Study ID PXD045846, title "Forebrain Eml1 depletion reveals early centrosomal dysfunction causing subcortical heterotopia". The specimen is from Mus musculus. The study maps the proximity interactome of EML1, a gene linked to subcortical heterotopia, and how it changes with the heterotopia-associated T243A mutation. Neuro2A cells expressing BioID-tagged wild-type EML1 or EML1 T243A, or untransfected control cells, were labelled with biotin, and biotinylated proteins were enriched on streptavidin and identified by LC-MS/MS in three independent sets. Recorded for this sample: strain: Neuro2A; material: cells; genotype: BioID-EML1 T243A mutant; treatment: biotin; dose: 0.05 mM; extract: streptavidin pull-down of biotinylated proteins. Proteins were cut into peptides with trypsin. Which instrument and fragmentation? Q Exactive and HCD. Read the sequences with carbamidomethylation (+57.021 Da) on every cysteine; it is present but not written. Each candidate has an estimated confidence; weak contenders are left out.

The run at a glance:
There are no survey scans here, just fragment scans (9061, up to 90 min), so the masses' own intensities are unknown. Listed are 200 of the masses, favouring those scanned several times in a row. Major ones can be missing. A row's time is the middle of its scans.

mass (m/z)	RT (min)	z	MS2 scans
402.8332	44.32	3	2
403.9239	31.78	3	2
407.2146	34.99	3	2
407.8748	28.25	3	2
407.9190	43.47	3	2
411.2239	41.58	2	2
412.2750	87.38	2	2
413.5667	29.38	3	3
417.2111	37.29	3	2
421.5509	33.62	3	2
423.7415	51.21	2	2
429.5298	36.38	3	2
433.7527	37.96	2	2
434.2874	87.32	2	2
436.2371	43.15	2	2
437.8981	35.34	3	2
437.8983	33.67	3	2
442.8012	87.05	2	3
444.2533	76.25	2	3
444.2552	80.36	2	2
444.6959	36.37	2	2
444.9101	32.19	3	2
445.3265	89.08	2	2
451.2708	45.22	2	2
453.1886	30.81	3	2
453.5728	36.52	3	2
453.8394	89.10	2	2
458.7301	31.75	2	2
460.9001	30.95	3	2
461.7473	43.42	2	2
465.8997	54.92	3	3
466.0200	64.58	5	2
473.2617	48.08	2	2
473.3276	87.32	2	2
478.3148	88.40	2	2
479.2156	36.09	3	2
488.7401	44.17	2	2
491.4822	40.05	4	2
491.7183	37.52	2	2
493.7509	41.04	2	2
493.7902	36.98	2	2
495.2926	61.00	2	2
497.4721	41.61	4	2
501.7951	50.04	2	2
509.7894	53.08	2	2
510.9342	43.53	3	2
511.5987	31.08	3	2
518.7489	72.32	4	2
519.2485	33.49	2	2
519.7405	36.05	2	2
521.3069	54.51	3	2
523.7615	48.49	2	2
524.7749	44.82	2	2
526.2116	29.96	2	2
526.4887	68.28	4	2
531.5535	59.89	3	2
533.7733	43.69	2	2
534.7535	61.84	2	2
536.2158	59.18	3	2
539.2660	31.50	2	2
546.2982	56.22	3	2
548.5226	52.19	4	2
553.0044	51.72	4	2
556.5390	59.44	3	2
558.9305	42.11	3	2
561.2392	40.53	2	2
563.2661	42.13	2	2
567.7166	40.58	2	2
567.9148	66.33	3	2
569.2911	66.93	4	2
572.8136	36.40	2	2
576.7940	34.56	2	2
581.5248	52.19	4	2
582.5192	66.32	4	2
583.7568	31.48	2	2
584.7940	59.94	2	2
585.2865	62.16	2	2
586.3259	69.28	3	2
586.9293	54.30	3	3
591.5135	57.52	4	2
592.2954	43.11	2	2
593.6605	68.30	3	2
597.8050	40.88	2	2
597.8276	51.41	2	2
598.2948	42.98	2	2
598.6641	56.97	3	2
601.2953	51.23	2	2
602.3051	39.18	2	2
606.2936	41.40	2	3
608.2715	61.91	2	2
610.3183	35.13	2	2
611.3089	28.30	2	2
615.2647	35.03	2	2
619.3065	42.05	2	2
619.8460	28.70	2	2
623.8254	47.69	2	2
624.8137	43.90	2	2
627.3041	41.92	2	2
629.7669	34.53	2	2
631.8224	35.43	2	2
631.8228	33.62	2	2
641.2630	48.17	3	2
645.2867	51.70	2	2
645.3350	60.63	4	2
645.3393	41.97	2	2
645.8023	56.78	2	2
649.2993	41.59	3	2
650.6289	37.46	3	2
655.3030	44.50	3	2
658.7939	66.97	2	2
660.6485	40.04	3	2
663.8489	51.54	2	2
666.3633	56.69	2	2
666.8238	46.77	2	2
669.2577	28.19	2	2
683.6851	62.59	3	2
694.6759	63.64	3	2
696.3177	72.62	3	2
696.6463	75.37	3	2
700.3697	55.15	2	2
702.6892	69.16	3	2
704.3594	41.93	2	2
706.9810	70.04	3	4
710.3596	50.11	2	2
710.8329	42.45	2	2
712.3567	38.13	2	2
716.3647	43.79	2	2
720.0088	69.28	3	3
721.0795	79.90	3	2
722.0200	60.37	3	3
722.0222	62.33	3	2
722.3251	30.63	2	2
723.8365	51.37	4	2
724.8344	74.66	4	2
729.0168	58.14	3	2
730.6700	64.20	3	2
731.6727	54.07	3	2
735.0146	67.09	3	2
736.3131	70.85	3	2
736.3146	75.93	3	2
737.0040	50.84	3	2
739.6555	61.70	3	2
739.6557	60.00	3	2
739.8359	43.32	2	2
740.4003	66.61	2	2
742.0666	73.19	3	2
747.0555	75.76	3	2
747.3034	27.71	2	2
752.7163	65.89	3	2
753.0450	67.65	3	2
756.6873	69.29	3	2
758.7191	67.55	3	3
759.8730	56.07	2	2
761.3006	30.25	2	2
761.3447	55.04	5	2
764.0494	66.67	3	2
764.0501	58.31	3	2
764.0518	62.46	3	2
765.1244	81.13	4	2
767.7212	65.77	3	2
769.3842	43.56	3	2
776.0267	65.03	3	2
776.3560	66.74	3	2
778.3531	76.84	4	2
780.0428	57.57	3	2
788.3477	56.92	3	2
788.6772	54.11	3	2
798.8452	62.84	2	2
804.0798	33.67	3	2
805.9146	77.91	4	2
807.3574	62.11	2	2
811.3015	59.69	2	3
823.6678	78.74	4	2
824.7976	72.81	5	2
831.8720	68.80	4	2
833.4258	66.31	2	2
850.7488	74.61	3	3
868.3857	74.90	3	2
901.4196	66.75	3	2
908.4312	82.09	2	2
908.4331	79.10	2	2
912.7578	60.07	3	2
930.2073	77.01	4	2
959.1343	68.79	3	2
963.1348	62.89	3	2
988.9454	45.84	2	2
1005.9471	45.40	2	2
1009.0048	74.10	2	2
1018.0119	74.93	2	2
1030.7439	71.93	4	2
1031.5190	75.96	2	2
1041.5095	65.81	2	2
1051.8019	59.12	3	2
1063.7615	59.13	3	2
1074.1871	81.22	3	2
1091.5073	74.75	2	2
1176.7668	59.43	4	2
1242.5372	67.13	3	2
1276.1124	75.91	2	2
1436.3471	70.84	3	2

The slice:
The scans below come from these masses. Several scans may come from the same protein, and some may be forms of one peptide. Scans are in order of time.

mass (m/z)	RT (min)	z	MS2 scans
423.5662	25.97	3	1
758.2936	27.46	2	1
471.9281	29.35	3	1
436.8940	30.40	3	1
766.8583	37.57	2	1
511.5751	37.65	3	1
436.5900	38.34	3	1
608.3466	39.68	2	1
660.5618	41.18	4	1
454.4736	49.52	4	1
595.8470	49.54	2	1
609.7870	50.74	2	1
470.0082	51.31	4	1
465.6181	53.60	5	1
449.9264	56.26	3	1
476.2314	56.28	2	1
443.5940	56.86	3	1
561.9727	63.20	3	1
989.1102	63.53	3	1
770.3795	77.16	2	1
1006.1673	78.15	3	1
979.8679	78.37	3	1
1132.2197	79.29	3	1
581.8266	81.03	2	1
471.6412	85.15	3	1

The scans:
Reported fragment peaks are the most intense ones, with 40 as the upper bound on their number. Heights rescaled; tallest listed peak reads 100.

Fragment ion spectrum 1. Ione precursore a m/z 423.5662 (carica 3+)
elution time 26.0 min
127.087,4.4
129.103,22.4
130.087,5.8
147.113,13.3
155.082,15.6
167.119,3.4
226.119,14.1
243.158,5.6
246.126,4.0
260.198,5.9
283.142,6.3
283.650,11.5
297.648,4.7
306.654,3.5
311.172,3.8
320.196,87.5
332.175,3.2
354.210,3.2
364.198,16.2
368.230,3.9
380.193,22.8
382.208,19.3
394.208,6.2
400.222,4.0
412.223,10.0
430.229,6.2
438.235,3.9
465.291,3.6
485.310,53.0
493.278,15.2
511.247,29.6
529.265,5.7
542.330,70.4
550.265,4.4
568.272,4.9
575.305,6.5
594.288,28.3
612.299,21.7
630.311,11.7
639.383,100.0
Call: EAKAETPGPQIK (high)
Peak identities: 147.113 is y1; 260.198 is y2; 485.310 is y4; 243.158 is y4++; 542.330 is y5; 639.383 is y6; 320.196 is y6++; 400.222 is b4; 529.265 is b5; 630.311 is b6; 129.103 is y1-H2O; 130.087 is y1-NH3; 311.172 is b3-H2O; 382.208 is b4-H2O; 511.247 is b5-H2O; 612.299 is b6-H2O; 306.654 is b6-H2O++; 127.087 is int(PG-CO); 155.082 is int(PG); 226.119 is int(PQ); 283.142 is int(GPQ); 380.193 is int(PGPQ); 430.229 is int(KAET); 493.278 is int(PGPQI)

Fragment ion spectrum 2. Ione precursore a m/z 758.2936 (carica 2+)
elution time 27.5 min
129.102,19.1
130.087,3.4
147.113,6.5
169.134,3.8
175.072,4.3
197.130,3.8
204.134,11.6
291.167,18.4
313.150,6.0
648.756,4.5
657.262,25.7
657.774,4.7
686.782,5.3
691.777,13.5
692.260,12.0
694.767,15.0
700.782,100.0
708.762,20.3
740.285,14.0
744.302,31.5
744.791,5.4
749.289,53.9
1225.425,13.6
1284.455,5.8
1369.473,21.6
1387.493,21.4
Call: unknown

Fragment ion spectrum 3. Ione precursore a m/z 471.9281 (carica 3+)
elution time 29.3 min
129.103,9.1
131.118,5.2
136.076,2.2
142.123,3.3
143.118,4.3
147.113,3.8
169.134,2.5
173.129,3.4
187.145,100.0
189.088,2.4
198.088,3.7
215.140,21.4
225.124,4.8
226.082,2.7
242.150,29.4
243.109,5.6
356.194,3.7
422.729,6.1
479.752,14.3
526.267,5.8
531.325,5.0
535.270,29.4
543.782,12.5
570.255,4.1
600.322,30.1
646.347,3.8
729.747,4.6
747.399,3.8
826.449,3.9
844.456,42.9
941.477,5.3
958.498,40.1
Call: TIIQNPTDQQKK (high)
Peak identities: 147.113 is y1; 531.325 is y4; 646.347 is y5; 747.399 is y6; 844.456 is y7; 422.729 is y7++; 958.498 is y8; 479.752 is y8++; 543.782 is y9++; 600.322 is y10++; 215.140 is b2; 129.103 is y1-H2O; 826.449 is y7-H2O; 941.477 is y8-NH3; 535.270 is y9-NH3++; 187.145 is a2; 242.150 is int(IQ); 243.109 is int(QN); 356.194 is int(IQN); 570.255 is int(PTDQQ)

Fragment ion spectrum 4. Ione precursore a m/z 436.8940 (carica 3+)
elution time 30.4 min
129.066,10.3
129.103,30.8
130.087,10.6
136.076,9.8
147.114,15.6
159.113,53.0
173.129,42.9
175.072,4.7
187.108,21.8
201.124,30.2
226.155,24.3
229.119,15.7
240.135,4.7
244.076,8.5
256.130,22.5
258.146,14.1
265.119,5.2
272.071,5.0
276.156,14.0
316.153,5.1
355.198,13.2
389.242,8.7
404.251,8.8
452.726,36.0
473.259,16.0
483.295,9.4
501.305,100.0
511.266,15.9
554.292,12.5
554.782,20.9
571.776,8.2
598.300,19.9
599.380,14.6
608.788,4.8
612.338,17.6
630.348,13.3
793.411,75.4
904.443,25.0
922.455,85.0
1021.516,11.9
Call: LSSVEYEPKEK (high)
Peak identities: 147.114 is y1; 276.156 is y2; 404.251 is y3; 501.305 is y4; 630.348 is y5; 793.411 is y6; 922.455 is y7; 1021.516 is y8; 511.266 is y8++; 554.782 is y9++; 598.300 is y10++; 201.124 is b2; 129.103 is y1-H2O; 130.087 is y1-NH3; 258.146 is y2-H2O; 483.295 is y4-H2O; 612.338 is y5-H2O; 904.443 is y7-H2O; 452.726 is y7-H2O++; 173.129 is a2; 159.113 is int(SV-CO); 175.072 is int(SS); 187.108 is int(SV); 226.155 is int(PK); 229.119 is int(VE); 316.153 is int(SVE); 355.198 is int(EPK); 136.076 is imm Y

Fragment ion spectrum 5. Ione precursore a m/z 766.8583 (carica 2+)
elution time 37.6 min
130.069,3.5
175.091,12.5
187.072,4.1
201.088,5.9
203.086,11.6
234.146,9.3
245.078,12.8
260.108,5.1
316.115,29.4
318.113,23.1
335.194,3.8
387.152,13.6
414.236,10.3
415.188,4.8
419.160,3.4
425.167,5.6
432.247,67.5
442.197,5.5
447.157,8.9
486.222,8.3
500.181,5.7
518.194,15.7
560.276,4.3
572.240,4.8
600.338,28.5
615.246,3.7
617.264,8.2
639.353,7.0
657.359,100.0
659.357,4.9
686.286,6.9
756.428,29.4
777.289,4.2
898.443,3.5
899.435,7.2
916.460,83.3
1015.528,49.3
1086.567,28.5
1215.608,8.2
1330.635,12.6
Call: MADEAVCVGPAPTSK (high)
Peak identities: 234.146 is y2; 335.194 is y3; 432.247 is y4; 600.338 is y6; 657.359 is y7; 756.428 is y8; 916.460 is y9; 1015.528 is y10; 1086.567 is y11; 1215.608 is y12; 1330.635 is y13; 203.086 is b2; 318.113 is b3; 447.157 is b4; 518.194 is b5; 617.264 is b6; 777.289 is b7; 414.236 is y4-H2O; 639.353 is y7-H2O; 898.443 is y9-H2O; 899.435 is y9-NH3; 500.181 is b5-H2O; 175.091 is a2; 419.160 is a4; 187.072 is int(AD); 201.088 is int(EA); 245.078 is int(DE); 260.108 is int(VC); 316.115 is int(ADE); 387.152 is int(ADEA); 415.188 is int(DEAV)

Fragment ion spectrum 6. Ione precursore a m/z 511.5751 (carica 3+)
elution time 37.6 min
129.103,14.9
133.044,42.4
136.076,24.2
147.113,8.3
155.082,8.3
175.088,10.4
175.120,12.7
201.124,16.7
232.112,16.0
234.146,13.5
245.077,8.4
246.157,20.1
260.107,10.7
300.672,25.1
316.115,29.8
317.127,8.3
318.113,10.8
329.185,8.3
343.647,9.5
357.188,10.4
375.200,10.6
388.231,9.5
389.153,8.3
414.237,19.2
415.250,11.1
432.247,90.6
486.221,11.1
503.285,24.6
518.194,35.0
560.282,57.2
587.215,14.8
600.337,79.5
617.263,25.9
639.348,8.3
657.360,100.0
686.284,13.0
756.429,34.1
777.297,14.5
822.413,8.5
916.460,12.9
The same neutral mass as scan 5, at another charge and at about the same time. Recurring here: scan 5's b6, b7, y2, y4, y6, y7, y8 and y9.
Call: MADEAVCVGPAPTSK (high)
Peak identities: 147.113 is y1; 234.146 is y2; 432.247 is y4; 503.285 is y5; 600.337 is y6; 300.672 is y6++; 657.360 is y7; 329.185 is y7++; 756.429 is y8; 916.460 is y9; 318.113 is b3; 518.194 is b5; 617.263 is b6; 777.297 is b7; 129.103 is y1-H2O; 414.237 is y4-H2O; 639.348 is y7-H2O; 175.088 is a2; 155.082 is int(GP); 232.112 is int(VC-CO); 245.077 is int(DE); 260.107 is int(VC); 316.115 is int(ADE); 317.127 is int(CVG); 133.044 is imm C(cam)

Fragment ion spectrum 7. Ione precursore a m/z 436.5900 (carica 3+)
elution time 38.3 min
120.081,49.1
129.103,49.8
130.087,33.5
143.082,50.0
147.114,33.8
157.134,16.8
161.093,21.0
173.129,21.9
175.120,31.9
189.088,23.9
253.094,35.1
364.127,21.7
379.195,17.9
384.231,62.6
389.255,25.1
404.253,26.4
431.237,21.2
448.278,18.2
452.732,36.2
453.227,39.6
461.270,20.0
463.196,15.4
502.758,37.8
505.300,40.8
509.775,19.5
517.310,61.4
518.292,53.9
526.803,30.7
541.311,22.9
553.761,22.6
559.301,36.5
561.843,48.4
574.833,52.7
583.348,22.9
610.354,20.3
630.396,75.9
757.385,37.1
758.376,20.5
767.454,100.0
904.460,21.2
Call: AAINK[+43.0058]HIQTLR (low); [+43.0058]-AAINKHIQTLR (very low)
Peak identities (first sequence): 175.120 is y1; 389.255 is y3; 517.310 is y4; 630.396 is y5; 767.454 is y6; 384.231 is y6++; 526.803 is y8++; 583.348 is y9++; 143.082 is b2; 541.311 is b5; 461.270 is y7-NH3++; 518.292 is y8-NH3++; 574.833 is y9-NH3++; 610.354 is y10-NH3++

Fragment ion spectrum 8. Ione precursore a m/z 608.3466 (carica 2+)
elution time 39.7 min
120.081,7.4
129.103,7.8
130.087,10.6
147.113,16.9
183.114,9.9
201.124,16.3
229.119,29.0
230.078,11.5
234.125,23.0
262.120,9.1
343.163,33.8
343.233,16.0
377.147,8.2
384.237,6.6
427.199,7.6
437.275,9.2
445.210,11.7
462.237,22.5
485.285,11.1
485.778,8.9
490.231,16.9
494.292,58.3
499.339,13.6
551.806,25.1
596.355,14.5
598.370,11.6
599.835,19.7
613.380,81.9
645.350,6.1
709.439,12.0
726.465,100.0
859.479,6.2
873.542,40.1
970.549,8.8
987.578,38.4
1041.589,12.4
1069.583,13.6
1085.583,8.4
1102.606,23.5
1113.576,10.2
Call: LDNFINRPVK (high)
Peak identities: 147.113 is y1; 343.233 is y3; 499.339 is y4; 613.380 is y5; 726.465 is y6; 873.542 is y7; 437.275 is y7++; 987.578 is y8; 494.292 is y8++; 1102.606 is y9; 551.806 is y9++; 229.119 is b2; 343.163 is b3; 490.231 is b4; 1069.583 is b9; 129.103 is y1-H2O; 130.087 is y1-NH3; 596.355 is y5-NH3; 709.439 is y6-NH3; 970.549 is y8-NH3; 485.778 is y8-NH3++; 1085.583 is y9-NH3; 201.124 is a2; 462.237 is a4; 1041.589 is a9; 599.835 is parent-NH3++; 230.078 is int(DN); 234.125 is int(NF-CO); 262.120 is int(NF); 377.147 is int(DNF); 384.237 is int(INR); 120.081 is imm F

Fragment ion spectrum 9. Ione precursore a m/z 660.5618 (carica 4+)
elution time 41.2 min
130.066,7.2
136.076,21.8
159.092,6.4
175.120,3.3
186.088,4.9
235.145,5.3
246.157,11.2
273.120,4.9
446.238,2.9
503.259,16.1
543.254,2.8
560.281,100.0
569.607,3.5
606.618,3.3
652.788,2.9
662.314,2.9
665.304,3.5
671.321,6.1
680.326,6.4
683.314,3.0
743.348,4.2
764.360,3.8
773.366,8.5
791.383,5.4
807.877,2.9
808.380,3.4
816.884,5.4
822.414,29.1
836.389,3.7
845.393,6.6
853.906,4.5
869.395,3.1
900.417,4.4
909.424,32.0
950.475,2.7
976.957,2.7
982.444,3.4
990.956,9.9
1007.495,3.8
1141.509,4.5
Call: NNYRNAHSATTWSWQYVGGAEAR (low)
Peak identities: 175.120 is y1; 246.157 is y2; 446.238 is y4; 503.259 is y5; 560.281 is y6; 822.414 is y8; 950.475 is y9; 845.393 is b14++; 909.424 is b15++; 606.618 is b15+++; 990.956 is b16++; 543.254 is y6-NH3; 743.348 is b13-H2O++; 836.389 is b14-H2O++; 900.417 is b15-H2O++; 982.444 is b16-NH3++; 186.088 is int(NA); 136.076 is imm Y; 159.092 is imm W

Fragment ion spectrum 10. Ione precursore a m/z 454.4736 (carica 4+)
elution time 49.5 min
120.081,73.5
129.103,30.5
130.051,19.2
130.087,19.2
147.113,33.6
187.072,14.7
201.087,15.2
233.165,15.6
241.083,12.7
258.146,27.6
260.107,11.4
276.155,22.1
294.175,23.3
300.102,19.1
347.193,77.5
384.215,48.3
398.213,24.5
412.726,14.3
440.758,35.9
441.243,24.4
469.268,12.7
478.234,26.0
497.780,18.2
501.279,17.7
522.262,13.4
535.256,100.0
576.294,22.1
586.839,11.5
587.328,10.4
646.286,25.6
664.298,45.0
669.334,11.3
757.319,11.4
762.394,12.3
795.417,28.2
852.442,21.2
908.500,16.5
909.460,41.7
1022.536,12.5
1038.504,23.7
Call: RKTDFFIGGEEGMAEK (high)
Peak identities: 147.113 is y1; 276.155 is y2; 347.193 is y3; 478.234 is y4; 535.256 is y5; 664.298 is y6; 501.279 is b4; 795.417 is b6; 398.213 is b6++; 908.500 is b7; 1022.536 is b9; 576.294 is b10++; 669.334 is b12++; 129.103 is y1-H2O; 130.087 is y1-NH3; 258.146 is y2-H2O; 646.286 is y6-H2O; 187.072 is int(GE); 201.087 is int(AE); 260.107 is int(GMA); 120.081 is imm F

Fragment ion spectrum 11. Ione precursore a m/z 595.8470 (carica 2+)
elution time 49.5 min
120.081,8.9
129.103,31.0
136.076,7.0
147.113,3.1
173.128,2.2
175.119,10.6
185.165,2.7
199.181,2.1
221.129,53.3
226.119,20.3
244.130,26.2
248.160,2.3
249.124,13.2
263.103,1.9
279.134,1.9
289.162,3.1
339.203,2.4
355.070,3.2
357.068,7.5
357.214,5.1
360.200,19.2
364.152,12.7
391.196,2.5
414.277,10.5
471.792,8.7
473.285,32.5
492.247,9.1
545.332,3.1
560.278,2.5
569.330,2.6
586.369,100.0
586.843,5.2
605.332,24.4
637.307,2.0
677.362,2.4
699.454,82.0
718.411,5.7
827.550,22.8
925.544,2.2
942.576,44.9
Call: TFDKILIANR (high)
Peak identities: 175.119 is y1; 289.162 is y2; 360.200 is y3; 473.285 is y4; 586.369 is y5; 699.454 is y6; 827.550 is y7; 414.277 is y7++; 942.576 is y8; 471.792 is y8++; 545.332 is y9++; 249.124 is b2; 364.152 is b3; 492.247 is b4; 605.332 is b5; 718.411 is b6; 925.544 is y8-NH3; 221.129 is a2; 586.843 is parent-H2O++; 244.130 is int(DK); 263.103 is int(FD); 357.214 is int(DKI); 391.196 is int(FDK); 120.081 is imm F

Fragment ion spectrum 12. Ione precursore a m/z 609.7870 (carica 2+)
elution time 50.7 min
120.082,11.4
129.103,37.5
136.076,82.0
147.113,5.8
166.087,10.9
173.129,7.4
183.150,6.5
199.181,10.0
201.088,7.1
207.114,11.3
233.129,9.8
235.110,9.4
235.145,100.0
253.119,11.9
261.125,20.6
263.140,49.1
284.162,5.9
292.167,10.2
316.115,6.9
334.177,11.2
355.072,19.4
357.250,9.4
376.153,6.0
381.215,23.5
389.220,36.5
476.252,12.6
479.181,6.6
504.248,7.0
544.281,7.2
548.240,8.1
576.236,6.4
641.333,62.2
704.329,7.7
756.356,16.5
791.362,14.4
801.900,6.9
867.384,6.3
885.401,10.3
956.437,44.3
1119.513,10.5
Call: VYAEDPYKSF (high)
Peak identities: 166.087 is y1; 253.119 is y2; 381.215 is y3; 544.281 is y4; 641.333 is y5; 756.356 is y6; 885.401 is y7; 956.437 is y8; 1119.513 is y9; 263.140 is b2; 334.177 is b3; 235.110 is y2-H2O; 867.384 is y7-H2O; 235.145 is a2; 201.088 is int(AE); 233.129 is int(PY-CO); 261.125 is int(PY); 292.167 is int(YK); 316.115 is int(AED); 376.153 is int(DPY); 389.220 is int(PYK); 476.252 is int(PYKS); 479.181 is int(YAED); 504.248 is int(DPYK); 120.082 is imm F; 136.076 is imm Y

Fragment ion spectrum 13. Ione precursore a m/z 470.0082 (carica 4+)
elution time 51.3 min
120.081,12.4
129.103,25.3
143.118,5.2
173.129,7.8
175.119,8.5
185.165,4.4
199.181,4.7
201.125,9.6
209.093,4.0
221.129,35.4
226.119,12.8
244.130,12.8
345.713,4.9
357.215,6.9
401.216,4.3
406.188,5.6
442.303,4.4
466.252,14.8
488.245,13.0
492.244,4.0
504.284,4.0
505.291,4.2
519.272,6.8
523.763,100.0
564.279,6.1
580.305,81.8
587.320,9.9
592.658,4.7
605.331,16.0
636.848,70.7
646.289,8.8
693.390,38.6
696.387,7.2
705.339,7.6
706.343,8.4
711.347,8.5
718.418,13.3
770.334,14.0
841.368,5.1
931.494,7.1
Against scan 11, this peptide measures about 686.32 Da heavier. Shared peaks include scan 11's b4, b5, b6 and y1.
Call: TFDKILIANRGEIACR (high)
Peak identities: 175.119 is y1; 406.188 is y3; 519.272 is y4; 705.339 is y6; 488.245 is y8++; 523.763 is y9++; 580.305 is y10++; 636.848 is y11++; 693.390 is y12++; 505.291 is y13+++; 592.658 is y15+++; 492.244 is b4; 605.331 is b5; 718.418 is b6; 587.320 is b5-H2O; 221.129 is a2; 244.130 is int(DK); 357.215 is int(DKI); 504.284 is int(FDKI); 120.081 is imm F

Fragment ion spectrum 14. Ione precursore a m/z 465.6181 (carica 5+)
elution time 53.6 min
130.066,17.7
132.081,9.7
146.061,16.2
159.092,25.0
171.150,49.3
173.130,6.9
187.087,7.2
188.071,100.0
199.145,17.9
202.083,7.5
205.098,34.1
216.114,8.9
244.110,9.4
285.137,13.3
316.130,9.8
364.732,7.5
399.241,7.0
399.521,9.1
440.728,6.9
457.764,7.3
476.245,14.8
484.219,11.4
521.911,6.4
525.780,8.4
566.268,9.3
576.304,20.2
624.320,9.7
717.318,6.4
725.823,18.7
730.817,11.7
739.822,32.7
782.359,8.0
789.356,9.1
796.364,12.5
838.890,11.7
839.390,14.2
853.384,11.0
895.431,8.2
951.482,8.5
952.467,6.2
Call: unknown

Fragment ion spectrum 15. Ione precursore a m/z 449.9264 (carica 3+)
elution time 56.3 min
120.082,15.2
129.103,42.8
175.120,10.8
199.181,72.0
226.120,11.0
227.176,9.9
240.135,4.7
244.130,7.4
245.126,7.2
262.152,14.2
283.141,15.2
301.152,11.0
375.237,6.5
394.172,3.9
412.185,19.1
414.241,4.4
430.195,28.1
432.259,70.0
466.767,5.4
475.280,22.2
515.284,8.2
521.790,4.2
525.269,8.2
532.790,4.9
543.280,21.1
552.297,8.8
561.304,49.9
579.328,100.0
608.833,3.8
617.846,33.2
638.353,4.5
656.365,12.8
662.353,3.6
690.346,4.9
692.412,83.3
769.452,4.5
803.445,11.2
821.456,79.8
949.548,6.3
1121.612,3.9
Call: IIGDKEIFGISR (high)
Peak identities: 175.120 is y1; 262.152 is y2; 375.237 is y3; 432.259 is y4; 579.328 is y5; 692.412 is y6; 821.456 is y7; 949.548 is y8; 475.280 is y8++; 532.790 is y9++; 561.304 is y10++; 617.846 is y11++; 227.176 is b2; 656.365 is b6; 769.452 is b7; 245.126 is y2-NH3; 803.445 is y7-H2O; 466.767 is y8-NH3++; 552.297 is y10-H2O++; 638.353 is b6-H2O; 199.181 is a2; 244.130 is int(DK); 301.152 is int(GDK); 430.195 is int(GDKE); 120.082 is imm F

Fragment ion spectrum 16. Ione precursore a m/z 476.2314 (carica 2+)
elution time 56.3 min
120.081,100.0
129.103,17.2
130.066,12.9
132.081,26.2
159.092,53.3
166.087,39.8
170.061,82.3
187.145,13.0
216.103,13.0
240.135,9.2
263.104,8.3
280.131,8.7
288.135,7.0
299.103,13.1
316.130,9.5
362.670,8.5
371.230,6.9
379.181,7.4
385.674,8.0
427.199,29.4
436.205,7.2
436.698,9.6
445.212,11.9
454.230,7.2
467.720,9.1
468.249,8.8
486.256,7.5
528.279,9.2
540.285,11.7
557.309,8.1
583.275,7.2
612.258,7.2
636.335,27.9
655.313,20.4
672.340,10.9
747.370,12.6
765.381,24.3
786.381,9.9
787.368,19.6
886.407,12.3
Call: WEKLDNF (high)
Peak identities: 166.087 is y1; 280.131 is y2; 636.335 is y5; 765.381 is y6; 316.130 is b2; 557.309 is b4; 672.340 is b5; 786.381 is b6; 263.104 is y2-NH3; 747.370 is y6-H2O; 427.199 is b3-NH3; 540.285 is b4-NH3; 655.313 is b5-NH3; 288.135 is a2; 467.720 is parent-NH3++; 371.230 is int(EKL); 486.256 is int(EKLD); 120.081 is imm F; 159.092 is imm W

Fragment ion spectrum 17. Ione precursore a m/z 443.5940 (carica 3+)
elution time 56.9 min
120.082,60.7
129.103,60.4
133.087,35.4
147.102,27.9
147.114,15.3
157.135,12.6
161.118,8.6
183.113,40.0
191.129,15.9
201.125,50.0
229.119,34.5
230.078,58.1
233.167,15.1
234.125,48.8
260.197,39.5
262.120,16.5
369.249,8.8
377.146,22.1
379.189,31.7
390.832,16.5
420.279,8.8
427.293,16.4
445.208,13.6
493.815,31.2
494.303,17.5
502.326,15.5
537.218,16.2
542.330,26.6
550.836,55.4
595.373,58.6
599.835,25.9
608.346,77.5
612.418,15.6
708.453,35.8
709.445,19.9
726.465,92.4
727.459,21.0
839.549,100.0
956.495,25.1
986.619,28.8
Against scan 8, this peptide measures about 113.08 Da heavier. The peaks in common include scan 8's b2. Moved by the same mass: that scan's y1 to 260.197 (y2 here), y4 to 612.418 (y5 here), y5 to 726.465 (y6 here), y6 to 839.549 (y7 here), y7 to 986.619 (y8 here).
Call: LDNFINRPVKL (high)
Peak identities: 260.197 is y2; 612.418 is y5; 726.465 is y6; 839.549 is y7; 420.279 is y7++; 986.619 is y8; 493.815 is y8++; 550.836 is y9++; 608.346 is y10++; 229.119 is b2; 709.445 is y6-NH3; 542.330 is y9-NH3++; 599.835 is y10-NH3++; 201.125 is a2; 230.078 is int(DN); 234.125 is int(NF-CO); 262.120 is int(NF); 377.146 is int(DNF); 120.082 is imm F

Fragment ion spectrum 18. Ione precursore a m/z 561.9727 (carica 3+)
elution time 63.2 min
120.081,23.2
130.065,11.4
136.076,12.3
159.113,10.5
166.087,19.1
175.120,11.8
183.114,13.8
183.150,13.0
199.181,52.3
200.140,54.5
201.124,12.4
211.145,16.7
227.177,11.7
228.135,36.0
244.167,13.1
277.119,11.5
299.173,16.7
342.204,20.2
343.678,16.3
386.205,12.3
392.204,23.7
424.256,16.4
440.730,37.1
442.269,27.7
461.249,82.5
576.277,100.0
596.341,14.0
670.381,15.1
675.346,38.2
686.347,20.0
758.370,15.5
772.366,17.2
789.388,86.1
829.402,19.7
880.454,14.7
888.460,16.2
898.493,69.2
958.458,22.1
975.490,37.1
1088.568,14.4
Call: NLASPLLSVNVDGTQR (high)
Peak identities: 175.120 is y1; 461.249 is y4; 576.277 is y5; 675.346 is y6; 789.388 is y7; 888.460 is y8; 975.490 is y9; 1088.568 is y10; 228.135 is b2; 299.173 is b3; 386.205 is b4; 596.341 is b6; 772.366 is y7-NH3; 958.458 is y9-NH3; 200.140 is a2; 183.114 is int(LS-H2O); 183.150 is int(PL-CO); 199.181 is int(LL-CO); 201.124 is int(LS); 211.145 is int(PL); 227.177 is int(LL)

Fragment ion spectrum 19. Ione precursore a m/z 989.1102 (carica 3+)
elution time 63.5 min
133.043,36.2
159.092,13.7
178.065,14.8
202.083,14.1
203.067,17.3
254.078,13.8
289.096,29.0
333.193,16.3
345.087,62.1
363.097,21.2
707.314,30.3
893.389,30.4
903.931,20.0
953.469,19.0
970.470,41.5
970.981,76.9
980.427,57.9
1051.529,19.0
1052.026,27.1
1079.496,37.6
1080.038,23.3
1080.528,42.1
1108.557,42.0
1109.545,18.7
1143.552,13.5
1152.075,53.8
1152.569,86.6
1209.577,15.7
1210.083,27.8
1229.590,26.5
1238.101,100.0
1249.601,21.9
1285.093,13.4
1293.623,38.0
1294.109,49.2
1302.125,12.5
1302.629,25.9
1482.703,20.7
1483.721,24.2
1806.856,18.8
Call: no reliable match

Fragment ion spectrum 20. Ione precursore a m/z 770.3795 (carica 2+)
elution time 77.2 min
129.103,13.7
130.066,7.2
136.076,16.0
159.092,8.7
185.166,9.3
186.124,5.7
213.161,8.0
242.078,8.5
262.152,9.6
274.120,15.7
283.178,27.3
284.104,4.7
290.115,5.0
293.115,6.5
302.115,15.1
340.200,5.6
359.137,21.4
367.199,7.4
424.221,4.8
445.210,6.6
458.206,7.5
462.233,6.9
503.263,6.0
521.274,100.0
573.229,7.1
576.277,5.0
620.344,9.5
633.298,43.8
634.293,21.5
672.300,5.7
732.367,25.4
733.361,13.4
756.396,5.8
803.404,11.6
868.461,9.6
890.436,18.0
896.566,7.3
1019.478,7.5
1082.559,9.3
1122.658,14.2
Call: DWGVDVFTVPGKGY (high)
Peak identities: 367.199 is y3; 424.221 is y4; 521.274 is y5; 620.344 is y6; 868.461 is y8; 1082.559 is y10; 302.115 is b2; 359.137 is b3; 458.206 is b4; 573.229 is b5; 672.300 is b6; 284.104 is b2-H2O; 274.120 is a2; 186.124 is int(GK); 283.178 is int(PGK); 340.200 is int(PGKG); 136.076 is imm Y; 159.092 is imm W

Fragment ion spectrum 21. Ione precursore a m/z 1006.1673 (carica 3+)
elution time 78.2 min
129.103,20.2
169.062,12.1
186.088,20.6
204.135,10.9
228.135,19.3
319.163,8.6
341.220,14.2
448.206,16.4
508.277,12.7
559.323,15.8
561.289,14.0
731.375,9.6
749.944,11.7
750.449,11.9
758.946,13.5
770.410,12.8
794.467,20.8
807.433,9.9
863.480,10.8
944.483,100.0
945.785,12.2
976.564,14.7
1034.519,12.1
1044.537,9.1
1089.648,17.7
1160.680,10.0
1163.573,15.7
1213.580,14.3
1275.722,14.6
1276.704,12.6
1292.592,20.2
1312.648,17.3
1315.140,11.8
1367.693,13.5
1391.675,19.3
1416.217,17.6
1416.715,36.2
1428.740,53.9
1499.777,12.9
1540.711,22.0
Call: GQPPVVDGELYNEVKVEESSWLIEDGK (fairly high)
Peak identities: 204.135 is y2; 319.163 is y3; 448.206 is y4; 561.289 is y5; 1034.519 is y9; 1163.573 is y10; 1391.675 is y12; 1367.693 is y24++; 1416.217 is y25++; 186.088 is b2; 129.103 is y1-H2O; 169.062 is b2-NH3; 508.277 is int(PPVVD); 1416.715 is y25++ 13C

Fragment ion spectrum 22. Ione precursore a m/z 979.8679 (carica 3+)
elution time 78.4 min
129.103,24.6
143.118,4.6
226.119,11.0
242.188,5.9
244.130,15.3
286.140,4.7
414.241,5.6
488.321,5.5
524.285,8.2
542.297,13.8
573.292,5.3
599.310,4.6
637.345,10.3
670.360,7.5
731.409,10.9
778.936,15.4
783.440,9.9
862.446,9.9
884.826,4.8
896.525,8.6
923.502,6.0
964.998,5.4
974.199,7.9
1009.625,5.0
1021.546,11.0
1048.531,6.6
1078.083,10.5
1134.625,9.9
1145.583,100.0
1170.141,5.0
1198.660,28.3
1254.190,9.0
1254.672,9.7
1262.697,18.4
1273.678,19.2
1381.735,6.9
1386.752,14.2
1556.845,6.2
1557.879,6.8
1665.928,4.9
Call: GIDKQGALLLEQDGIIKPWMGGEISLR (high)
Peak identities: 488.321 is y4; 731.409 is y7; 862.446 is y8; 1048.531 is y9; 1145.583 is y10; 573.292 is y10++; 1273.678 is y11; 637.345 is y11++; 1386.752 is y12; 1556.845 is y14; 778.936 is y14++; 964.998 is y17++; 1021.546 is y18++; 1078.083 is y19++; 1134.625 is y20++; 1170.141 is y21++; 1198.660 is y22++; 1262.697 is y23++; 884.826 is y24+++; 286.140 is b3; 414.241 is b4; 542.297 is b5; 599.310 is b6; 670.360 is b7; 783.440 is b8; 896.525 is b9; 1381.735 is b13; 1254.190 is y23-NH3++; 524.285 is b5-H2O; 143.118 is a2; 974.199 is parent-NH3+++; 242.188 is int(IK); 244.130 is int(DK)

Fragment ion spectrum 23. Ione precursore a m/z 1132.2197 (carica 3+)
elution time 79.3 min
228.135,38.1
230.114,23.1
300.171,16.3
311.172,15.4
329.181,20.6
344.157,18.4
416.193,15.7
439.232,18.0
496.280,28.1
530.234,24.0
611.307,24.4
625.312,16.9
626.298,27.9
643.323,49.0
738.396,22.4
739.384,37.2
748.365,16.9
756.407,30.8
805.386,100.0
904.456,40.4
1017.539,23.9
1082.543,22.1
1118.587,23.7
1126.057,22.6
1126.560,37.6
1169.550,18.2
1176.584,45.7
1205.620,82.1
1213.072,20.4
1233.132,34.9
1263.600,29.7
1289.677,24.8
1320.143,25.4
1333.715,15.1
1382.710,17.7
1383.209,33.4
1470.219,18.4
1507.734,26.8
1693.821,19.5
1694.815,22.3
Call: unidentified

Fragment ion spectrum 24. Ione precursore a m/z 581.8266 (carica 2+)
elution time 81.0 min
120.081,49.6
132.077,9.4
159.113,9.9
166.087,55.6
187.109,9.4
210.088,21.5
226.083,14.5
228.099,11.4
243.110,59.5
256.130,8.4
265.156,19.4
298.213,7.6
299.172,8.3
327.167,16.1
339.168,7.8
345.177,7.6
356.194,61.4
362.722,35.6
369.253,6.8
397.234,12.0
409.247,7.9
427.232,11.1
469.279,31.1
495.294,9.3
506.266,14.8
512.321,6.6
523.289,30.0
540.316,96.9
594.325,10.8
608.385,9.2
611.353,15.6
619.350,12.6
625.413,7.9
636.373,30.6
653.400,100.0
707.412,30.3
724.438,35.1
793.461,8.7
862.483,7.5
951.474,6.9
Call: NQLLAIASSVF (high)
Peak identities: 166.087 is y1; 265.156 is y2; 243.110 is b2; 356.194 is b3; 469.279 is b4; 540.316 is b5; 653.400 is b6; 724.438 is b7; 226.083 is b2-NH3; 339.168 is b3-NH3; 523.289 is b5-NH3; 636.373 is b6-NH3; 707.412 is b7-NH3; 793.461 is b8-H2O; 512.321 is a5; 159.113 is int(SV-CO); 187.109 is int(SV); 298.213 is int(LLA); 345.177 is int(ASSV); 369.253 is int(LAIA); 120.081 is imm F

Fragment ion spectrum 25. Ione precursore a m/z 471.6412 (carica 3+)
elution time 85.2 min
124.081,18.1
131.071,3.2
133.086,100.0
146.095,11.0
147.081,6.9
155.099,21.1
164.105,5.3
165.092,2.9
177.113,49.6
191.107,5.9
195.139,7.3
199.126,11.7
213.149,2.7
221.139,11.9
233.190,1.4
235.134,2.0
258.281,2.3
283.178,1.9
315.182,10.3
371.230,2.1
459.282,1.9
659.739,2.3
Call: none found

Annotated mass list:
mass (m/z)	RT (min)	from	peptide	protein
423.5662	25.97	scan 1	EAKAETPGPQIK	Nudc
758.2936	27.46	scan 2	unknown	-
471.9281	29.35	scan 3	TIIQNPTDQQKK	Pa2g4
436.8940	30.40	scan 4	LSSVEYEPKEK	Pcca
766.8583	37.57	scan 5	MADEAVCVGPAPTSK	Pcca
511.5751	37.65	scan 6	MADEAVCVGPAPTSK	Pcca
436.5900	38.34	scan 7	AAINK[+43.0058]HIQTLR (uncertain)	birA of Escherichia coli, a contaminant, if the peptide is right
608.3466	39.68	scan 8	LDNFINRPVK	birA of Escherichia coli, a contaminant
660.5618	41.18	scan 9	NNYRNAHSATTWSWQYVGGAEAR (only a guess)	-
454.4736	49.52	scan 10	RKTDFFIGGEEGMAEK	Nudc
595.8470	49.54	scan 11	TFDKILIANR	Pcca
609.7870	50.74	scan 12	VYAEDPYKSF	Pcca
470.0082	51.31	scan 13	TFDKILIANRGEIACR	Pcca
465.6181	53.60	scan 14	unknown	-
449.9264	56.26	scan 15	IIGDKEIFGISR	birA of Escherichia coli, a contaminant
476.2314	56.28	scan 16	WEKLDNF	birA of Escherichia coli, a contaminant
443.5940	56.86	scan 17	LDNFINRPVKL	birA of Escherichia coli, a contaminant
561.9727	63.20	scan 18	NLASPLLSVNVDGTQR	Pcca
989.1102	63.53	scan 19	unknown	-
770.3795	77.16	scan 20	DWGVDVFTVPGKGY	birA of Escherichia coli, a contaminant
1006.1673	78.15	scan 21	GQPPVVDGELYNEVKVEESSWLIEDGK	Nudc
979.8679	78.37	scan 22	GIDKQGALLLEQDGIIKPWMGGEISLR	birA of Escherichia coli, a contaminant
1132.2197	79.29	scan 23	unknown	-
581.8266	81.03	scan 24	NQLLAIASSVF	Pcca
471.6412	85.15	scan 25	unknown	-

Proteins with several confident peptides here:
- Scans 1, 10 and 21: 3 peptides of Nuclear migration protein nudC (Nudc, O35685). These scans cover residues 38-53, 94-105 and 214-240 of its 332 residues.
- Scans 4, 5, 6, 11, 12, 13, 18 and 24: 7 peptides of Propionyl-CoA carboxylase alpha chain, mitochondrial (Pcca, Q91ZA3). These scans cover residues 47-73, 101-115, 396-405, 519-529 and 593-608 of its 724 residues.
- Scans 8, 15, 16, 17, 20 and 22: 6 peptides of Bifunctional ligase/repressor BirA (birA, P06709, Escherichia coli), a common contaminant. These scans cover residues 45-58 and 265-317 of its 321 residues. Scan 7 may belong here too.